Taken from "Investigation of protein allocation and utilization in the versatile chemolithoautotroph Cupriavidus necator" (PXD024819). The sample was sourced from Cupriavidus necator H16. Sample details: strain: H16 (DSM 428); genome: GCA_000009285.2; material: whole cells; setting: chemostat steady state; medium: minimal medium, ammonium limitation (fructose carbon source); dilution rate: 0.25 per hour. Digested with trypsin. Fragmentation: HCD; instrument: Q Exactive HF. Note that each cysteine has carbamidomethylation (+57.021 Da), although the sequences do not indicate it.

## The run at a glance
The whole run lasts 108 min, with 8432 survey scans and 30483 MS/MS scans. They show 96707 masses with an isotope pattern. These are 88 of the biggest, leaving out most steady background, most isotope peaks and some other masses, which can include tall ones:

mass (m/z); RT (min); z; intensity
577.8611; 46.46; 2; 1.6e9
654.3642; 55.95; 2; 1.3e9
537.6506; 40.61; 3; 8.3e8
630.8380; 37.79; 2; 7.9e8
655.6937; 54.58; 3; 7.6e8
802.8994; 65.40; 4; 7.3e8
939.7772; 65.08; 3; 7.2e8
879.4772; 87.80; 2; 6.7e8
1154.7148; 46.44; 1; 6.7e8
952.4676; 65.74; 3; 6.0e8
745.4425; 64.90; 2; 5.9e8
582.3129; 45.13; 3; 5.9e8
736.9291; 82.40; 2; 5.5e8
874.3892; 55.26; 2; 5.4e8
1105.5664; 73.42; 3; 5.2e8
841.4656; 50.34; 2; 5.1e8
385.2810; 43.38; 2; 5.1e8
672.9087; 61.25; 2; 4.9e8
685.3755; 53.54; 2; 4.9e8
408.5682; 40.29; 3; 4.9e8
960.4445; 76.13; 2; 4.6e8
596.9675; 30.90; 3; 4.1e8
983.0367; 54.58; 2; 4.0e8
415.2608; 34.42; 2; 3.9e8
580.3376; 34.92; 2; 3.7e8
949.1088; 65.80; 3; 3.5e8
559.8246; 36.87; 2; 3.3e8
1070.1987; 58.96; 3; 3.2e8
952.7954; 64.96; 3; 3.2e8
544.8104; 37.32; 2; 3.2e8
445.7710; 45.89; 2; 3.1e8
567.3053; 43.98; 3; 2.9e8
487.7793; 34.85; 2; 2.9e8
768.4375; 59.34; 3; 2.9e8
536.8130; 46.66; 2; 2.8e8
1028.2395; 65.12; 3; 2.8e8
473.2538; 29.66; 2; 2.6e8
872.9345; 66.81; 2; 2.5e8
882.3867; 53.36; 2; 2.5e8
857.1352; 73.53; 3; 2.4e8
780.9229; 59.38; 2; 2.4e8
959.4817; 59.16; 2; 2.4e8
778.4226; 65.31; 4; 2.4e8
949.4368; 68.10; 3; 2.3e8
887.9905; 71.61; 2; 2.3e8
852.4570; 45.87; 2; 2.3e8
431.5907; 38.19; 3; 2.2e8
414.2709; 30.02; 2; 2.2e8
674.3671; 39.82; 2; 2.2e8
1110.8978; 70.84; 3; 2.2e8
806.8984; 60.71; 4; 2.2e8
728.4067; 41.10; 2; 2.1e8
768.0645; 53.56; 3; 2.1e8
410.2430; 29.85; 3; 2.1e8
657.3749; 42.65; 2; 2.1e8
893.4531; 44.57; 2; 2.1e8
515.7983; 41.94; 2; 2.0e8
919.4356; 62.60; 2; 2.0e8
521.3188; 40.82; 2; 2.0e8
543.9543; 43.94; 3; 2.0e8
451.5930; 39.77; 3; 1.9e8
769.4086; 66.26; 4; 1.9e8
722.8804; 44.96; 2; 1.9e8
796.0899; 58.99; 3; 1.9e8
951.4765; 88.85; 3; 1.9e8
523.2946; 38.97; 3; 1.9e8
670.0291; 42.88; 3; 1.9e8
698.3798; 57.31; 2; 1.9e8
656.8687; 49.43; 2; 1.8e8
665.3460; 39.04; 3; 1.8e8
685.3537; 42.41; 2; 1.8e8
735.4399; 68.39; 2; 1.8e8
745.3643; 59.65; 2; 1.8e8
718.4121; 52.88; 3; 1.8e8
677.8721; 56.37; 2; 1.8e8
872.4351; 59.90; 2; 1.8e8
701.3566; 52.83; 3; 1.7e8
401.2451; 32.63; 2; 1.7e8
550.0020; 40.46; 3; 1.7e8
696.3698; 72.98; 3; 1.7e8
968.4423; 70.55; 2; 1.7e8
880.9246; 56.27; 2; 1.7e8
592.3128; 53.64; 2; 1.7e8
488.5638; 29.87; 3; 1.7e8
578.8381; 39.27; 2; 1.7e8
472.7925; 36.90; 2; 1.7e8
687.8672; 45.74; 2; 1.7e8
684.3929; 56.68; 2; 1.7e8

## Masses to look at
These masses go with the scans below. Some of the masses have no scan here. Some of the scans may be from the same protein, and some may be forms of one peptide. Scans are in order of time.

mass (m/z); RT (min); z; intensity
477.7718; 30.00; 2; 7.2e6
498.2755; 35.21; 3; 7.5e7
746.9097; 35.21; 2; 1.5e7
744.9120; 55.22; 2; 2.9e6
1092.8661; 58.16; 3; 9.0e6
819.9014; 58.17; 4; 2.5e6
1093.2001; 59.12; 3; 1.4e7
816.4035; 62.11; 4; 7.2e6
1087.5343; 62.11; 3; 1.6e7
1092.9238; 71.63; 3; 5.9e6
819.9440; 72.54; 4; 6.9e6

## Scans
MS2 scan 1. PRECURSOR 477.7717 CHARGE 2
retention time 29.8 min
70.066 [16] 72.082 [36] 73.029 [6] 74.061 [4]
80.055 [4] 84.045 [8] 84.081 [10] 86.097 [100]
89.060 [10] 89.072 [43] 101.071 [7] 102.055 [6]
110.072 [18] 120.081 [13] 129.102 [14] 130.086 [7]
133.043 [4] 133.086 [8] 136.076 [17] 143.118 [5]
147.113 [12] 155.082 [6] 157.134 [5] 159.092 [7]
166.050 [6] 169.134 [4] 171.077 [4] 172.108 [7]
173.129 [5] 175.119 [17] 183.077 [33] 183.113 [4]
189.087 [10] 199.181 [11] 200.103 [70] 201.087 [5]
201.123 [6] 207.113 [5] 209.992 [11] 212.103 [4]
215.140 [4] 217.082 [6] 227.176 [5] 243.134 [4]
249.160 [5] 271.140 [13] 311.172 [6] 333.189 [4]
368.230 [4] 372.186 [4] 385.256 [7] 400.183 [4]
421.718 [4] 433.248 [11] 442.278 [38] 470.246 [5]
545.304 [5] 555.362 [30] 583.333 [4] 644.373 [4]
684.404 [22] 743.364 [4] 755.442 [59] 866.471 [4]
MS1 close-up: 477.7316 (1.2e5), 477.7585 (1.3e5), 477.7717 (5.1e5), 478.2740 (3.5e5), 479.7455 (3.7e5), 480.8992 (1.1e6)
Sequence: AQAELGPLR
Reliability: 99%
Runners-up: none close
Assignments: imm P (70.066); imm E-H2O (84.045); imm L/I (86.097); imm Q (101.071); imm E (102.055); internal-GP (155.082); a2 (172.108); y1 (175.119); b2-NH3 (183.077); b2 (200.103); internal-AE (201.087); internal-EL-CO (215.140); internal-EL (243.134); b3 (271.140); y3-NH3 (368.230); a4 (372.186); y3 (385.256); b4 (400.183); y8-H2O 2+ (433.248); y4 (442.278); y5 (555.362); y6 (684.404); y7 (755.442); y8-NH3 (866.471)
Likely also present: SEEGWVCLHGTR [z=3] - b2 (217.082); y3 (333.189); y4 (470.246); y5 (583.333); y6 (743.364)

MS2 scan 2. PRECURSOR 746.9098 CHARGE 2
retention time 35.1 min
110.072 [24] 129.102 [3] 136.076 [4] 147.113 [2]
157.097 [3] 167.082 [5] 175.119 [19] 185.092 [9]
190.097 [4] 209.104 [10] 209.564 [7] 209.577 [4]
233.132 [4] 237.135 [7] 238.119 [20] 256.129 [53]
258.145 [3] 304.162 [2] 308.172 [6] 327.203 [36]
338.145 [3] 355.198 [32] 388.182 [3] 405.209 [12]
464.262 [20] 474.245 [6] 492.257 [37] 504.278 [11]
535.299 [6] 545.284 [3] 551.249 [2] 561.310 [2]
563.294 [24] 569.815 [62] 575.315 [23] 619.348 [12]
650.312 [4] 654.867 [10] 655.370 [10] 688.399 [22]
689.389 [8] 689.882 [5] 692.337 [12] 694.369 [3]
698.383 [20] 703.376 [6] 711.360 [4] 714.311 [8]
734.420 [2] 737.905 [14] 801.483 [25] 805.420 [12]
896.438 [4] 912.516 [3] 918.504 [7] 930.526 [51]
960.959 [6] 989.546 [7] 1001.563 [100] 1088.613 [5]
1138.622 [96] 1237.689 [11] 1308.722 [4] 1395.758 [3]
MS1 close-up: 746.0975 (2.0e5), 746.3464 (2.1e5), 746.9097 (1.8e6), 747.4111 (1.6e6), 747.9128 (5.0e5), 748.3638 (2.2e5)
Sequence: PSAVHAELLAVTER
Reliability: 99%
Runners-up: none close
Assignments: imm H (110.072); a2 (157.097); b2-H2O (167.082); y1 (175.119); b2 (185.092); internal-HA (209.104); internal-VH (237.135); b3-H2O (238.119); b3 (256.129); internal-SAV (258.145); y2 (304.162); internal-AVH (308.172); a4 (327.203); internal-HAE (338.145); b4 (355.198); y3-NH3 (388.182); y3 (405.209); a5 (464.262); b5-H2O (474.245); b5 (492.257); y4 (504.278); a6 (535.299); b6-H2O (545.284); b6 (563.294); y10 2+ (569.815); y5 (575.315); y11 2+ (619.348); y12 2+ (654.867); y12 2+ isotope (655.370); y6 (688.399); b7 (692.337); y13 2+ (698.383); p-H2O 2+ (737.905); y7 (801.483); b8 (805.420); y8-H2O (912.516); b9 (918.504); y8 (930.526); b10 (989.546); y9 (1001.563); b11 (1088.613); y10 (1138.622); y11 (1237.689); y12 (1308.722); y13 (1395.758)

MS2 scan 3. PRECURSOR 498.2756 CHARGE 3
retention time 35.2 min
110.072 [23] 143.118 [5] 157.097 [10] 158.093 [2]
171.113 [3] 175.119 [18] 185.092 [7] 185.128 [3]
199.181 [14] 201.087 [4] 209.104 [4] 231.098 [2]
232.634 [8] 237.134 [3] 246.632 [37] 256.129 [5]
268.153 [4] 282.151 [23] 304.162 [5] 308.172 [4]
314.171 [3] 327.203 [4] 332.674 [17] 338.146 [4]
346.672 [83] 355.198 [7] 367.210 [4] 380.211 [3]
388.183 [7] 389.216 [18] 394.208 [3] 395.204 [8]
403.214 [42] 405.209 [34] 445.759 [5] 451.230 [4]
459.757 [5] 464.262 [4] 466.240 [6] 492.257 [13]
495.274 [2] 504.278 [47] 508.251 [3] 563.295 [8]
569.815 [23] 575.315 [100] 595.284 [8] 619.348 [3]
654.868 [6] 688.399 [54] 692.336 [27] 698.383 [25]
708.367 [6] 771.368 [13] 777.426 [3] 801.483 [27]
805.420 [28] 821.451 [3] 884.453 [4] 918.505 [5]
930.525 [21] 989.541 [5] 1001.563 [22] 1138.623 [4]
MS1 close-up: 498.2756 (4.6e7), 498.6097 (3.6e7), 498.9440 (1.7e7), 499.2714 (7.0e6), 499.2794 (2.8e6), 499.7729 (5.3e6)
The same neutral mass as scan 2, in a different charge state and at about the same time. The peaks in common include scan 2's y7, y8, y9, y10, y10 2+, y11 2+, y12 2+ and y13 2+.
Sequence: PSAVHAELLAVTER
Reliability: 99%
Runners-up: none close
Assignments: imm H (110.072); internal-AV-CO (143.118); a2 (157.097); y1-NH3 (158.093); internal-AV (171.113); y1 (175.119); b2 (185.092); internal-LA (185.128); internal-AE (201.087); internal-HA (209.104); internal-TE (231.098); internal-VH (237.134); b5 2+ (246.632); b3 (256.129); b6 2+ (282.151); y2 (304.162); internal-AVH (308.172); internal-AEL (314.171); a4 (327.203); internal-HAE (338.146); b7 2+ (346.672); b4 (355.198); y3-NH3 (388.183); b8-H2O 2+ (394.208); internal-SAVH (395.204); b8 2+ (403.214); y3 (405.209); internal-HAEL (451.230); b9 2+ (459.757); a5 (464.262); b5 (492.257); b10 2+ (495.274); y4 (504.278); b6 (563.295); y10 2+ (569.815); y5 (575.315); y11 2+ (619.348); y12 2+ (654.868); y6 (688.399); b7 (692.336); y13 2+ (698.383); a8 (777.426); y7 (801.483); b8 (805.420); b9 (918.505); y8 (930.525); b10 (989.541); y9 (1001.563); y10 (1138.623)

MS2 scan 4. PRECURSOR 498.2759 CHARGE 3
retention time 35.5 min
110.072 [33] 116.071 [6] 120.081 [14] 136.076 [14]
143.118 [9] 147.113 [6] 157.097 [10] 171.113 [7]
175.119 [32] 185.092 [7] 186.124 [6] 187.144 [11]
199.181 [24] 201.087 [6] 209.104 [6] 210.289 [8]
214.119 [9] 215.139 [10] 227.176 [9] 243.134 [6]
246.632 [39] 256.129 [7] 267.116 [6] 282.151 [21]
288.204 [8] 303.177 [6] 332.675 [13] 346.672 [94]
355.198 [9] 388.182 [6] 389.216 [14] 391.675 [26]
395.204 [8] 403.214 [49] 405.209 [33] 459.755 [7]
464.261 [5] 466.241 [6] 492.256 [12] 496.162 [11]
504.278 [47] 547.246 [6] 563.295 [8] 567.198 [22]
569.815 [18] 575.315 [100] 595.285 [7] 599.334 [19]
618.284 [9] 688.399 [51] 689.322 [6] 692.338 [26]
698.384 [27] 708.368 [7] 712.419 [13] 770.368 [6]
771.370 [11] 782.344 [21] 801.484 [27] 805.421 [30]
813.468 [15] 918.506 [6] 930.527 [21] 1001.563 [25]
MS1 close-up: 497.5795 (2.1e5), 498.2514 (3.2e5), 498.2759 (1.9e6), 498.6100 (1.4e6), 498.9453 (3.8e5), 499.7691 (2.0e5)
The same neutral mass as scan 2, at another charge and at about the same time. Recurring here: that scan's y4, y5, y6, y7, y8, y9, y10 2+ and y13 2+.
Sequence: PSAVHAELLAVTER
Reliability: 99%
Runners-up: none close
Assignments: imm H (110.072); internal-AV-CO (143.118); a2 (157.097); internal-AV (171.113); y1 (175.119); b2 (185.092); internal-LL-CO (199.181); internal-AE (201.087); internal-HA (209.104); internal-EL-CO (215.139); internal-LL (227.176); internal-EL (243.134); b5 2+ (246.632); b3 (256.129); b6 2+ (282.151); b7 2+ (346.672); b4 (355.198); y3-NH3 (388.182); internal-SAVH (395.204); b8 2+ (403.214); y3 (405.209); b9 2+ (459.755); a5 (464.261); b5 (492.256); y4 (504.278); b6 (563.295); y10 2+ (569.815); y5 (575.315); y6 (688.399); b7 (692.338); y13 2+ (698.384); y7 (801.484); b8 (805.421); b9 (918.506); y8 (930.527); y9 (1001.563)

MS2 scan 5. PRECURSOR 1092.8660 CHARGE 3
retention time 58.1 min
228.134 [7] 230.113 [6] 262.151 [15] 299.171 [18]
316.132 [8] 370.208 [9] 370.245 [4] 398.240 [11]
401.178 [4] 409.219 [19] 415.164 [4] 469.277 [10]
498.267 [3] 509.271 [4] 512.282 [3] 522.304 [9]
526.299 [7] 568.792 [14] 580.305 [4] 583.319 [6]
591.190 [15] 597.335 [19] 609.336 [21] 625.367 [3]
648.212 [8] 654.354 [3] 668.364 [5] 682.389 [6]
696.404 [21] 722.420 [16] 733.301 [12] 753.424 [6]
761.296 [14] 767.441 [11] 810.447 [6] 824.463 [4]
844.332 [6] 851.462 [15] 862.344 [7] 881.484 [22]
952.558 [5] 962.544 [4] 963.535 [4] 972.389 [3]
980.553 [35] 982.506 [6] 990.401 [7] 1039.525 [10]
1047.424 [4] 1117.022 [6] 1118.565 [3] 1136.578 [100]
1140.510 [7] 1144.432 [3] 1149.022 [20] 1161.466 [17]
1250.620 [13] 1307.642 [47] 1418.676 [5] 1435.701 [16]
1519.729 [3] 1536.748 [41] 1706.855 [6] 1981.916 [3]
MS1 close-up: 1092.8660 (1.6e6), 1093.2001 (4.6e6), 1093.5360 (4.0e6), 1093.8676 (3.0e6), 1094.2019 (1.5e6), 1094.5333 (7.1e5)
Sequence: AVGAVAQVAGGVPAM(ox)CDGITQGNPGMELSLFSR
Reliability: 99%
Runners-up: none close
Assignments: b3 (228.134); internal-TQ (230.113); y2 (262.151); b4 (299.171); internal-PAM(ox) (316.132); internal-AVAQ (370.208); a5 (370.245); b5 (398.240); internal-TQGN (401.178); y3 (409.219); internal-PGME (415.164); b6 (469.277); y4 (522.304); y10 2+ (568.792); b7-NH3 (580.305); internal-PAM(ox)CD (591.190); b7 (597.335); y5 (609.336); internal-PAM(ox)CDG (648.212); b8 (696.404); y6 (722.420); b9 (767.441); b10 (824.463); y7 (851.462); b11 (881.484); a12 (952.558); b12-H2O (962.544); b12-NH3 (963.535); b12 (980.553); y8 (982.506); y9 (1039.525); y21-CH4SO 2+ (1117.022); y10-H2O (1118.565); y10 (1136.578); y21-NH3 2+ (1140.510); y21 2+ (1149.022); y11 (1250.620); y12 (1307.642); y13-NH3 (1418.676); y13 (1435.701); y14-NH3 (1519.729); y14 (1536.748); y16 (1706.855); y18 (1981.916)

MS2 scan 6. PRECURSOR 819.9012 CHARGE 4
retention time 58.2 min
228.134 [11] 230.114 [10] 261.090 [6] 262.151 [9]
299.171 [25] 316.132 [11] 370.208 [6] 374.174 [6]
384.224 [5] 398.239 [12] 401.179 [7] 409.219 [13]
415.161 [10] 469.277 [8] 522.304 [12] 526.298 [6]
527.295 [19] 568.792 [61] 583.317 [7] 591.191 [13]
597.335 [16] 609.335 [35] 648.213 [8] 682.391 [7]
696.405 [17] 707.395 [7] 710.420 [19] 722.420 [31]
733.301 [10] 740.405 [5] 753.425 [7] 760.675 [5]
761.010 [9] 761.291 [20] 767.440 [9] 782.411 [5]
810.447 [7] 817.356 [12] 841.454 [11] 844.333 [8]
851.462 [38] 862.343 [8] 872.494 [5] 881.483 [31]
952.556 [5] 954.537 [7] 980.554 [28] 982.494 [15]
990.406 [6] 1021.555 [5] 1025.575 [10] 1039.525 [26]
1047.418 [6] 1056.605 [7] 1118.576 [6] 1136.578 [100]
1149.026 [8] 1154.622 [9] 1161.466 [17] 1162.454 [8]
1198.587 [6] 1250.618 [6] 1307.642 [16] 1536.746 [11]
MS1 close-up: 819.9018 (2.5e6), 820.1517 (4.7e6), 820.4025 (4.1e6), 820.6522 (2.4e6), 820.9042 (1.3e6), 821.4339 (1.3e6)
The same neutral mass as scan 5, in a different charge state and at about the same time. Shared peaks include scan 5's y8, y9, y10, y10 2+, y11, y12, y14 and y21 2+.
Sequence: AVGAVAQVAGGVPAM(ox)CDGITQGNPGMELSLFSR
Reliability: 99%
Runners-up: none close
Assignments: b3 (228.134); internal-TQ (230.114); internal-ME (261.090); y2 (262.151); b4 (299.171); internal-PAM(ox) (316.132); internal-AVAQ (370.208); internal-MEL (374.174); b5 (398.239); internal-TQGN (401.179); y3 (409.219); internal-PGME (415.161); b6 (469.277); y4 (522.304); y10 2+ (568.792); internal-PAM(ox)CD (591.191); b7 (597.335); y5 (609.335); internal-PAM(ox)CDG (648.213); b8 (696.405); y6 (722.420); b9 (767.440); y7 (851.462); b11 (881.483); a12 (952.556); b12 (980.554); y8 (982.494); y9 (1039.525); y10-H2O (1118.576); y10 (1136.578); y21 2+ (1149.026); y11 (1250.618); y12 (1307.642); y14 (1536.746)

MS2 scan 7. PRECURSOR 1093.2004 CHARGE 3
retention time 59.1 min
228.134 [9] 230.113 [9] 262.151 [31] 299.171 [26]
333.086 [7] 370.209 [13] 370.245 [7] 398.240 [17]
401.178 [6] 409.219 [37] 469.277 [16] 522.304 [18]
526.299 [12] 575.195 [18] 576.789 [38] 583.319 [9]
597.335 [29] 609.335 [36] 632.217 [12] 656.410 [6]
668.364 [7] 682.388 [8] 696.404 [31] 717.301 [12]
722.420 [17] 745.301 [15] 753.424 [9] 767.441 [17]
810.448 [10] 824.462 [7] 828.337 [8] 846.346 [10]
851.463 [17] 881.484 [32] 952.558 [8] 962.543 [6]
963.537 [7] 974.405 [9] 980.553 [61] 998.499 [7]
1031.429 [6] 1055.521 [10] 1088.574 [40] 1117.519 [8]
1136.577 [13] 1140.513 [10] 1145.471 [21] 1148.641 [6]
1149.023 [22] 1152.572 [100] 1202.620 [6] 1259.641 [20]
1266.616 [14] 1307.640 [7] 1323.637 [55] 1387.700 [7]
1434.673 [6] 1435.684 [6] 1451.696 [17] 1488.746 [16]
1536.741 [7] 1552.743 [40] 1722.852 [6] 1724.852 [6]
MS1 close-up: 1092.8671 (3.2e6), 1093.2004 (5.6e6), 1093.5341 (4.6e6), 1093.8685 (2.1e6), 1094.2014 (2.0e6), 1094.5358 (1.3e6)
Sequence: AVGAVAQVAGGVPAMCDGITQGNPGM(ox)ELSLFSR isolated at M+1
Reliability: 99%
Runners-up: none close
Assignments: b3 (228.134); internal-TQ (230.113); y2 (262.151); b4 (299.171); internal-CDG (333.086); internal-AVAQ (370.209); a5 (370.245); b5 (398.240); internal-TQGN (401.178); y3 (409.219); b6 (469.277); y4 (522.304); internal-PAMCD (575.195); y10 2+ (576.789); b7 (597.335); y5 (609.335); internal-PAMCDG (632.217); b8 (696.404); y6 (722.420); b9 (767.441); b10 (824.462); y7 (851.463); b11 (881.484); a12 (952.558); b12-H2O (962.543); b12 (980.553); y8 (998.499); y9 (1055.521); y10-CH4SO (1088.574); y21-NH3 2+ (1140.513); b14 (1148.641); y21 2+ (1149.023); y10 (1152.572); y11-CH4SO (1202.620); y12-CH4SO (1259.641); y11 (1266.616); y12 (1323.637); y13-CH4SO (1387.700); y13-NH3 (1434.673); y13-NH3 isotope (1435.684); y13 (1451.696); y14-CH4SO (1488.746); b17-H2O (1536.741); y14 (1552.743); y16 (1722.852); b19 (1724.852)

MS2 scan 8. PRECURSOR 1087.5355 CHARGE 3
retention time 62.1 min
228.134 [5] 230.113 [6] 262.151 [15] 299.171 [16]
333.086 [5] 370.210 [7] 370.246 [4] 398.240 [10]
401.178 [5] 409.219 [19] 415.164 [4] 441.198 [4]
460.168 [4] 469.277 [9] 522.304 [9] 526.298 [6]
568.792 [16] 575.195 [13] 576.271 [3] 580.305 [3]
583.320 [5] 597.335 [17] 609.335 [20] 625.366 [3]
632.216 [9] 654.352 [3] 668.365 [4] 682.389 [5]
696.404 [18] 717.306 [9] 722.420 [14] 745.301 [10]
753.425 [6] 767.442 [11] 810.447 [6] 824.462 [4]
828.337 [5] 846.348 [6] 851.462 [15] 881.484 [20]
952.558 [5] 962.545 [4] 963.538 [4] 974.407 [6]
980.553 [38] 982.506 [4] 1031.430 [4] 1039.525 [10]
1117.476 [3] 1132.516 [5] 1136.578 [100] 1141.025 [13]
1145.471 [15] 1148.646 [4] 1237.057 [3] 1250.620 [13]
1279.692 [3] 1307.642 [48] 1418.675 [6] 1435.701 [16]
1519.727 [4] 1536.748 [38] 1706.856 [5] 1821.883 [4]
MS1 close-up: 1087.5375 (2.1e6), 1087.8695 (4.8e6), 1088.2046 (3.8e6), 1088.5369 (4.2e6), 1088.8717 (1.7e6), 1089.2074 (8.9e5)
Relative to scan 6, this peptide measures about 15.99 Da lighter. Recurring here: scan 6's y7, y8, y9, y10, y10 2+, y11, y12 and y14. Shifted by that mass, divided by the ion's charge: that scan's y21 2+ to 1141.025.
Sequence: AVGAVAQVAGGVPAMCDGITQGNPGMELSLFSR
Reliability: 99%
Runners-up: none close
Assignments: b3 (228.134); internal-TQ (230.113); y2 (262.151); b4 (299.171); internal-CDG (333.086); internal-AVAQ (370.210); a5 (370.246); b5 (398.240); internal-TQGN (401.178); y3 (409.219); internal-PGME (415.164); internal-PAMC (460.168); b6 (469.277); y4 (522.304); y10 2+ (568.792); internal-PAMCD (575.195); b7-NH3 (580.305); b7 (597.335); y5 (609.335); internal-PAMCDG (632.216); b8 (696.404); y6 (722.420); b9 (767.442); b10 (824.462); y7 (851.462); b11 (881.484); a12 (952.558); b12-H2O (962.545); b12 (980.553); y8 (982.506); y9 (1039.525); y21-NH3 2+ (1132.516); y10 (1136.578); y21 2+ (1141.025); b14 (1148.646); y11 (1250.620); b15 (1279.692); y12 (1307.642); y13-NH3 (1418.675); y13 (1435.701); y14-NH3 (1519.727); y14 (1536.748); y16 (1706.856); y17 (1821.883)

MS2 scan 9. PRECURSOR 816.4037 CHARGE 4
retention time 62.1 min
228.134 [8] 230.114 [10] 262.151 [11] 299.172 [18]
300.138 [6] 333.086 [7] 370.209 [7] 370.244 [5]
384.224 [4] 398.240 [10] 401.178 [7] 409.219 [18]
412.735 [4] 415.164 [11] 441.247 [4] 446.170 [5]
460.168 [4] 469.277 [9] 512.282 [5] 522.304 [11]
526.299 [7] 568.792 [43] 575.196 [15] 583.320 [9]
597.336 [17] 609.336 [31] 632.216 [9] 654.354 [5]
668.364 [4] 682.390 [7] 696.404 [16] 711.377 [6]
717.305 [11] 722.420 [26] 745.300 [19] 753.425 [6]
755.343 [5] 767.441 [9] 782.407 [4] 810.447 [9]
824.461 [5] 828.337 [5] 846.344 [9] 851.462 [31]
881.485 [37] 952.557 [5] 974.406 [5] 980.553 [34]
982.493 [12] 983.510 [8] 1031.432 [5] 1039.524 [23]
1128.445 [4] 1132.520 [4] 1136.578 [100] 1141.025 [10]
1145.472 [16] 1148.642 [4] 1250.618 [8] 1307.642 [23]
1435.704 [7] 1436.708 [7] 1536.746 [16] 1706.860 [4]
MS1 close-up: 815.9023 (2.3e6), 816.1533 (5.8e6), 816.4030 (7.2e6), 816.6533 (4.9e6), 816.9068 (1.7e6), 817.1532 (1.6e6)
Sequence: AVGAVAQVAGGVPAMCDGITQGNPGMELSLFSR isolated at M+2
Reliability: 99%
Runners-up: none close
Assignments: b3 (228.134); internal-TQ (230.114); y2 (262.151); b4 (299.172); internal-PAM (300.138); internal-CDG (333.086); internal-AVAQ (370.209); a5 (370.244); b5 (398.240); internal-TQGN (401.178); y3 (409.219); internal-PGME (415.164); internal-CDGI (446.170); internal-PAMC (460.168); b6 (469.277); y4 (522.304); y10 2+ (568.792); internal-PAMCD (575.196); b7 (597.336); y5 (609.336); internal-PAMCDG (632.216); b8 (696.404); y6 (722.420); b9 (767.441); b10 (824.461); y7 (851.462); b11 (881.485); a12 (952.557); b12 (980.553); y9 (1039.524); y21-NH3 2+ (1132.520); y10 (1136.578); y21 2+ (1141.025); b14 (1148.642); y11 (1250.618); y12 (1307.642); y13 (1435.704); y13 isotope (1436.708); y14 (1536.746); y16 (1706.860)

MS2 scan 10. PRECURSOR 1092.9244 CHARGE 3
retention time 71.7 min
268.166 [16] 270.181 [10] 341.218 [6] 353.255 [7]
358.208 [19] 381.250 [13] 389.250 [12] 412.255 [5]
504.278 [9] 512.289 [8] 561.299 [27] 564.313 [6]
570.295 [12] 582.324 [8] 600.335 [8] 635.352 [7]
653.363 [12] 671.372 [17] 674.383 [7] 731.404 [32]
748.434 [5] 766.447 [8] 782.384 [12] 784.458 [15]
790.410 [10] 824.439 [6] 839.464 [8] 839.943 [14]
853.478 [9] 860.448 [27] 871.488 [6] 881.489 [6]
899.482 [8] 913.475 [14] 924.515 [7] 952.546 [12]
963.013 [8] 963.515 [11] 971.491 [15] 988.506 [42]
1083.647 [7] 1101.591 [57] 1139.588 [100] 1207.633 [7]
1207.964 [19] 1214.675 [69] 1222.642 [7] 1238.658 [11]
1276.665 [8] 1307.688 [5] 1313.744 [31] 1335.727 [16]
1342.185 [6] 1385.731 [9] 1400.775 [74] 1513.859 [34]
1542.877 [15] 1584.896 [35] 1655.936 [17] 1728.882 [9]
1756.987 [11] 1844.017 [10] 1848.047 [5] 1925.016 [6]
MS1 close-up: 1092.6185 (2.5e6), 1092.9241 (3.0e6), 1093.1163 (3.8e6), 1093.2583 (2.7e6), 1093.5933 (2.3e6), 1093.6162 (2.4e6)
Sequence: IVPGLLMGALQFGHLPM(ox)VFVPAGPMASGLPNK isolated at M+1
Reliability: 90%
Runners-up: none close
Assignments: internal-PGL (268.166); y3 (358.208); internal-PGLL (381.250); internal-PGLLM (512.289); y12-H2O 2+ (561.299); y12 2+ (570.295); y10 (971.491); y12 (1139.588); y13 (1238.658); y25 2+ (1276.665); y26 2+ (1342.185); y14 (1385.731); y17 (1728.882)

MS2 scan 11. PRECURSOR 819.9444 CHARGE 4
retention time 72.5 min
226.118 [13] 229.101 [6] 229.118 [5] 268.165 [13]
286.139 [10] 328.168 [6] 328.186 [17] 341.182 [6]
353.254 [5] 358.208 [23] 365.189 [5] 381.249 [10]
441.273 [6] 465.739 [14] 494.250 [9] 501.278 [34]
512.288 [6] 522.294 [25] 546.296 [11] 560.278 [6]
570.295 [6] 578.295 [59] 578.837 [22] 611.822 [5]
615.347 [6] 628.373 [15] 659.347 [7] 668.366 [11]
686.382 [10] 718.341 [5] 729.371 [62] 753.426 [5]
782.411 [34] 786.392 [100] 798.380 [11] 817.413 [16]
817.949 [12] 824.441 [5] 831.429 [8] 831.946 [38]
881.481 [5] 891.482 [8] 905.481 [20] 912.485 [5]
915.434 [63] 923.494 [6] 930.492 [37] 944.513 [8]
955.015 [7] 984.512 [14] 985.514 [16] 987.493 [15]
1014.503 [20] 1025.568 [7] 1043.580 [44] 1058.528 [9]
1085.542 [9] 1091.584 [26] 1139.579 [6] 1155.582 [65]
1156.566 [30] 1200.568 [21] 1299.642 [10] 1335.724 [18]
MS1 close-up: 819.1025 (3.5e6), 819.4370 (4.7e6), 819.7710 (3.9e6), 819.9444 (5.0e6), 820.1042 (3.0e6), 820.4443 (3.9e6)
Sequence: IVPGLLMGALQFGHLPMVFVPAGPM(ox)ASGLPNK isolated at M+1
Reliability: 60%
Runners-up: something else (40%)
Assignments: internal-PAG (226.118); internal-PGL (268.165); internal-PMV (328.168); y3-NH3 (341.182); y3 (358.208); internal-PGLL (381.249); y9 2+ (465.739); y10 2+ (494.250); internal-PGLLM (512.288); y12-CH4SO 2+ (546.296); y12 2+ (578.295); y6 (615.347); y7-H2O (668.366); y7 (686.382); y18-H2O 2+ (912.485); y10-CH4SO (923.494); y10 (987.493); y11 (1058.528); y12-CH4SO (1091.584); y12 (1155.582)

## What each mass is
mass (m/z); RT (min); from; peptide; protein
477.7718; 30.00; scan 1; AQAELGPLR; edd1
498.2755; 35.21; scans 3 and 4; PSAVHAELLAVTER; edd1
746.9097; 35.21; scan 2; PSAVHAELLAVTER; edd1
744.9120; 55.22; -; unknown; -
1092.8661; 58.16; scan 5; AVGAVAQVAGGVPAM(ox)CDGITQGNPGMELSLFSR; edd1
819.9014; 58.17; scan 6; AVGAVAQVAGGVPAM(ox)CDGITQGNPGMELSLFSR; edd1
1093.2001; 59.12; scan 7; AVGAVAQVAGGVPAMCDGITQGNPGM(ox)ELSLFSR isolated at M+1; edd1
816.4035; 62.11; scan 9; AVGAVAQVAGGVPAMCDGITQGNPGMELSLFSR isolated at M+2; edd1
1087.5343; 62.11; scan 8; AVGAVAQVAGGVPAMCDGITQGNPGMELSLFSR; edd1
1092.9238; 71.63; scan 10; IVPGLLMGALQFGHLPM(ox)VFVPAGPMASGLPNK isolated at M+1; edd1
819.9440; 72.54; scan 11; IVPGLLMGALQFGHLPMVFVPAGPM(ox)ASGLPNK isolated at M+1 (uncertain); edd1, if the peptide is right

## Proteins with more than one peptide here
- Scans 1, 2, 3, 4, 5, 6, 7, 8, 9 and 10: 4 peptides of Phosphogluconate dehydratase (edd1, Q0KCF2). These scans cover residues 2-15, 34-42, 101-133 and 161-192 of its 631 residues. Scan 11 may belong here too.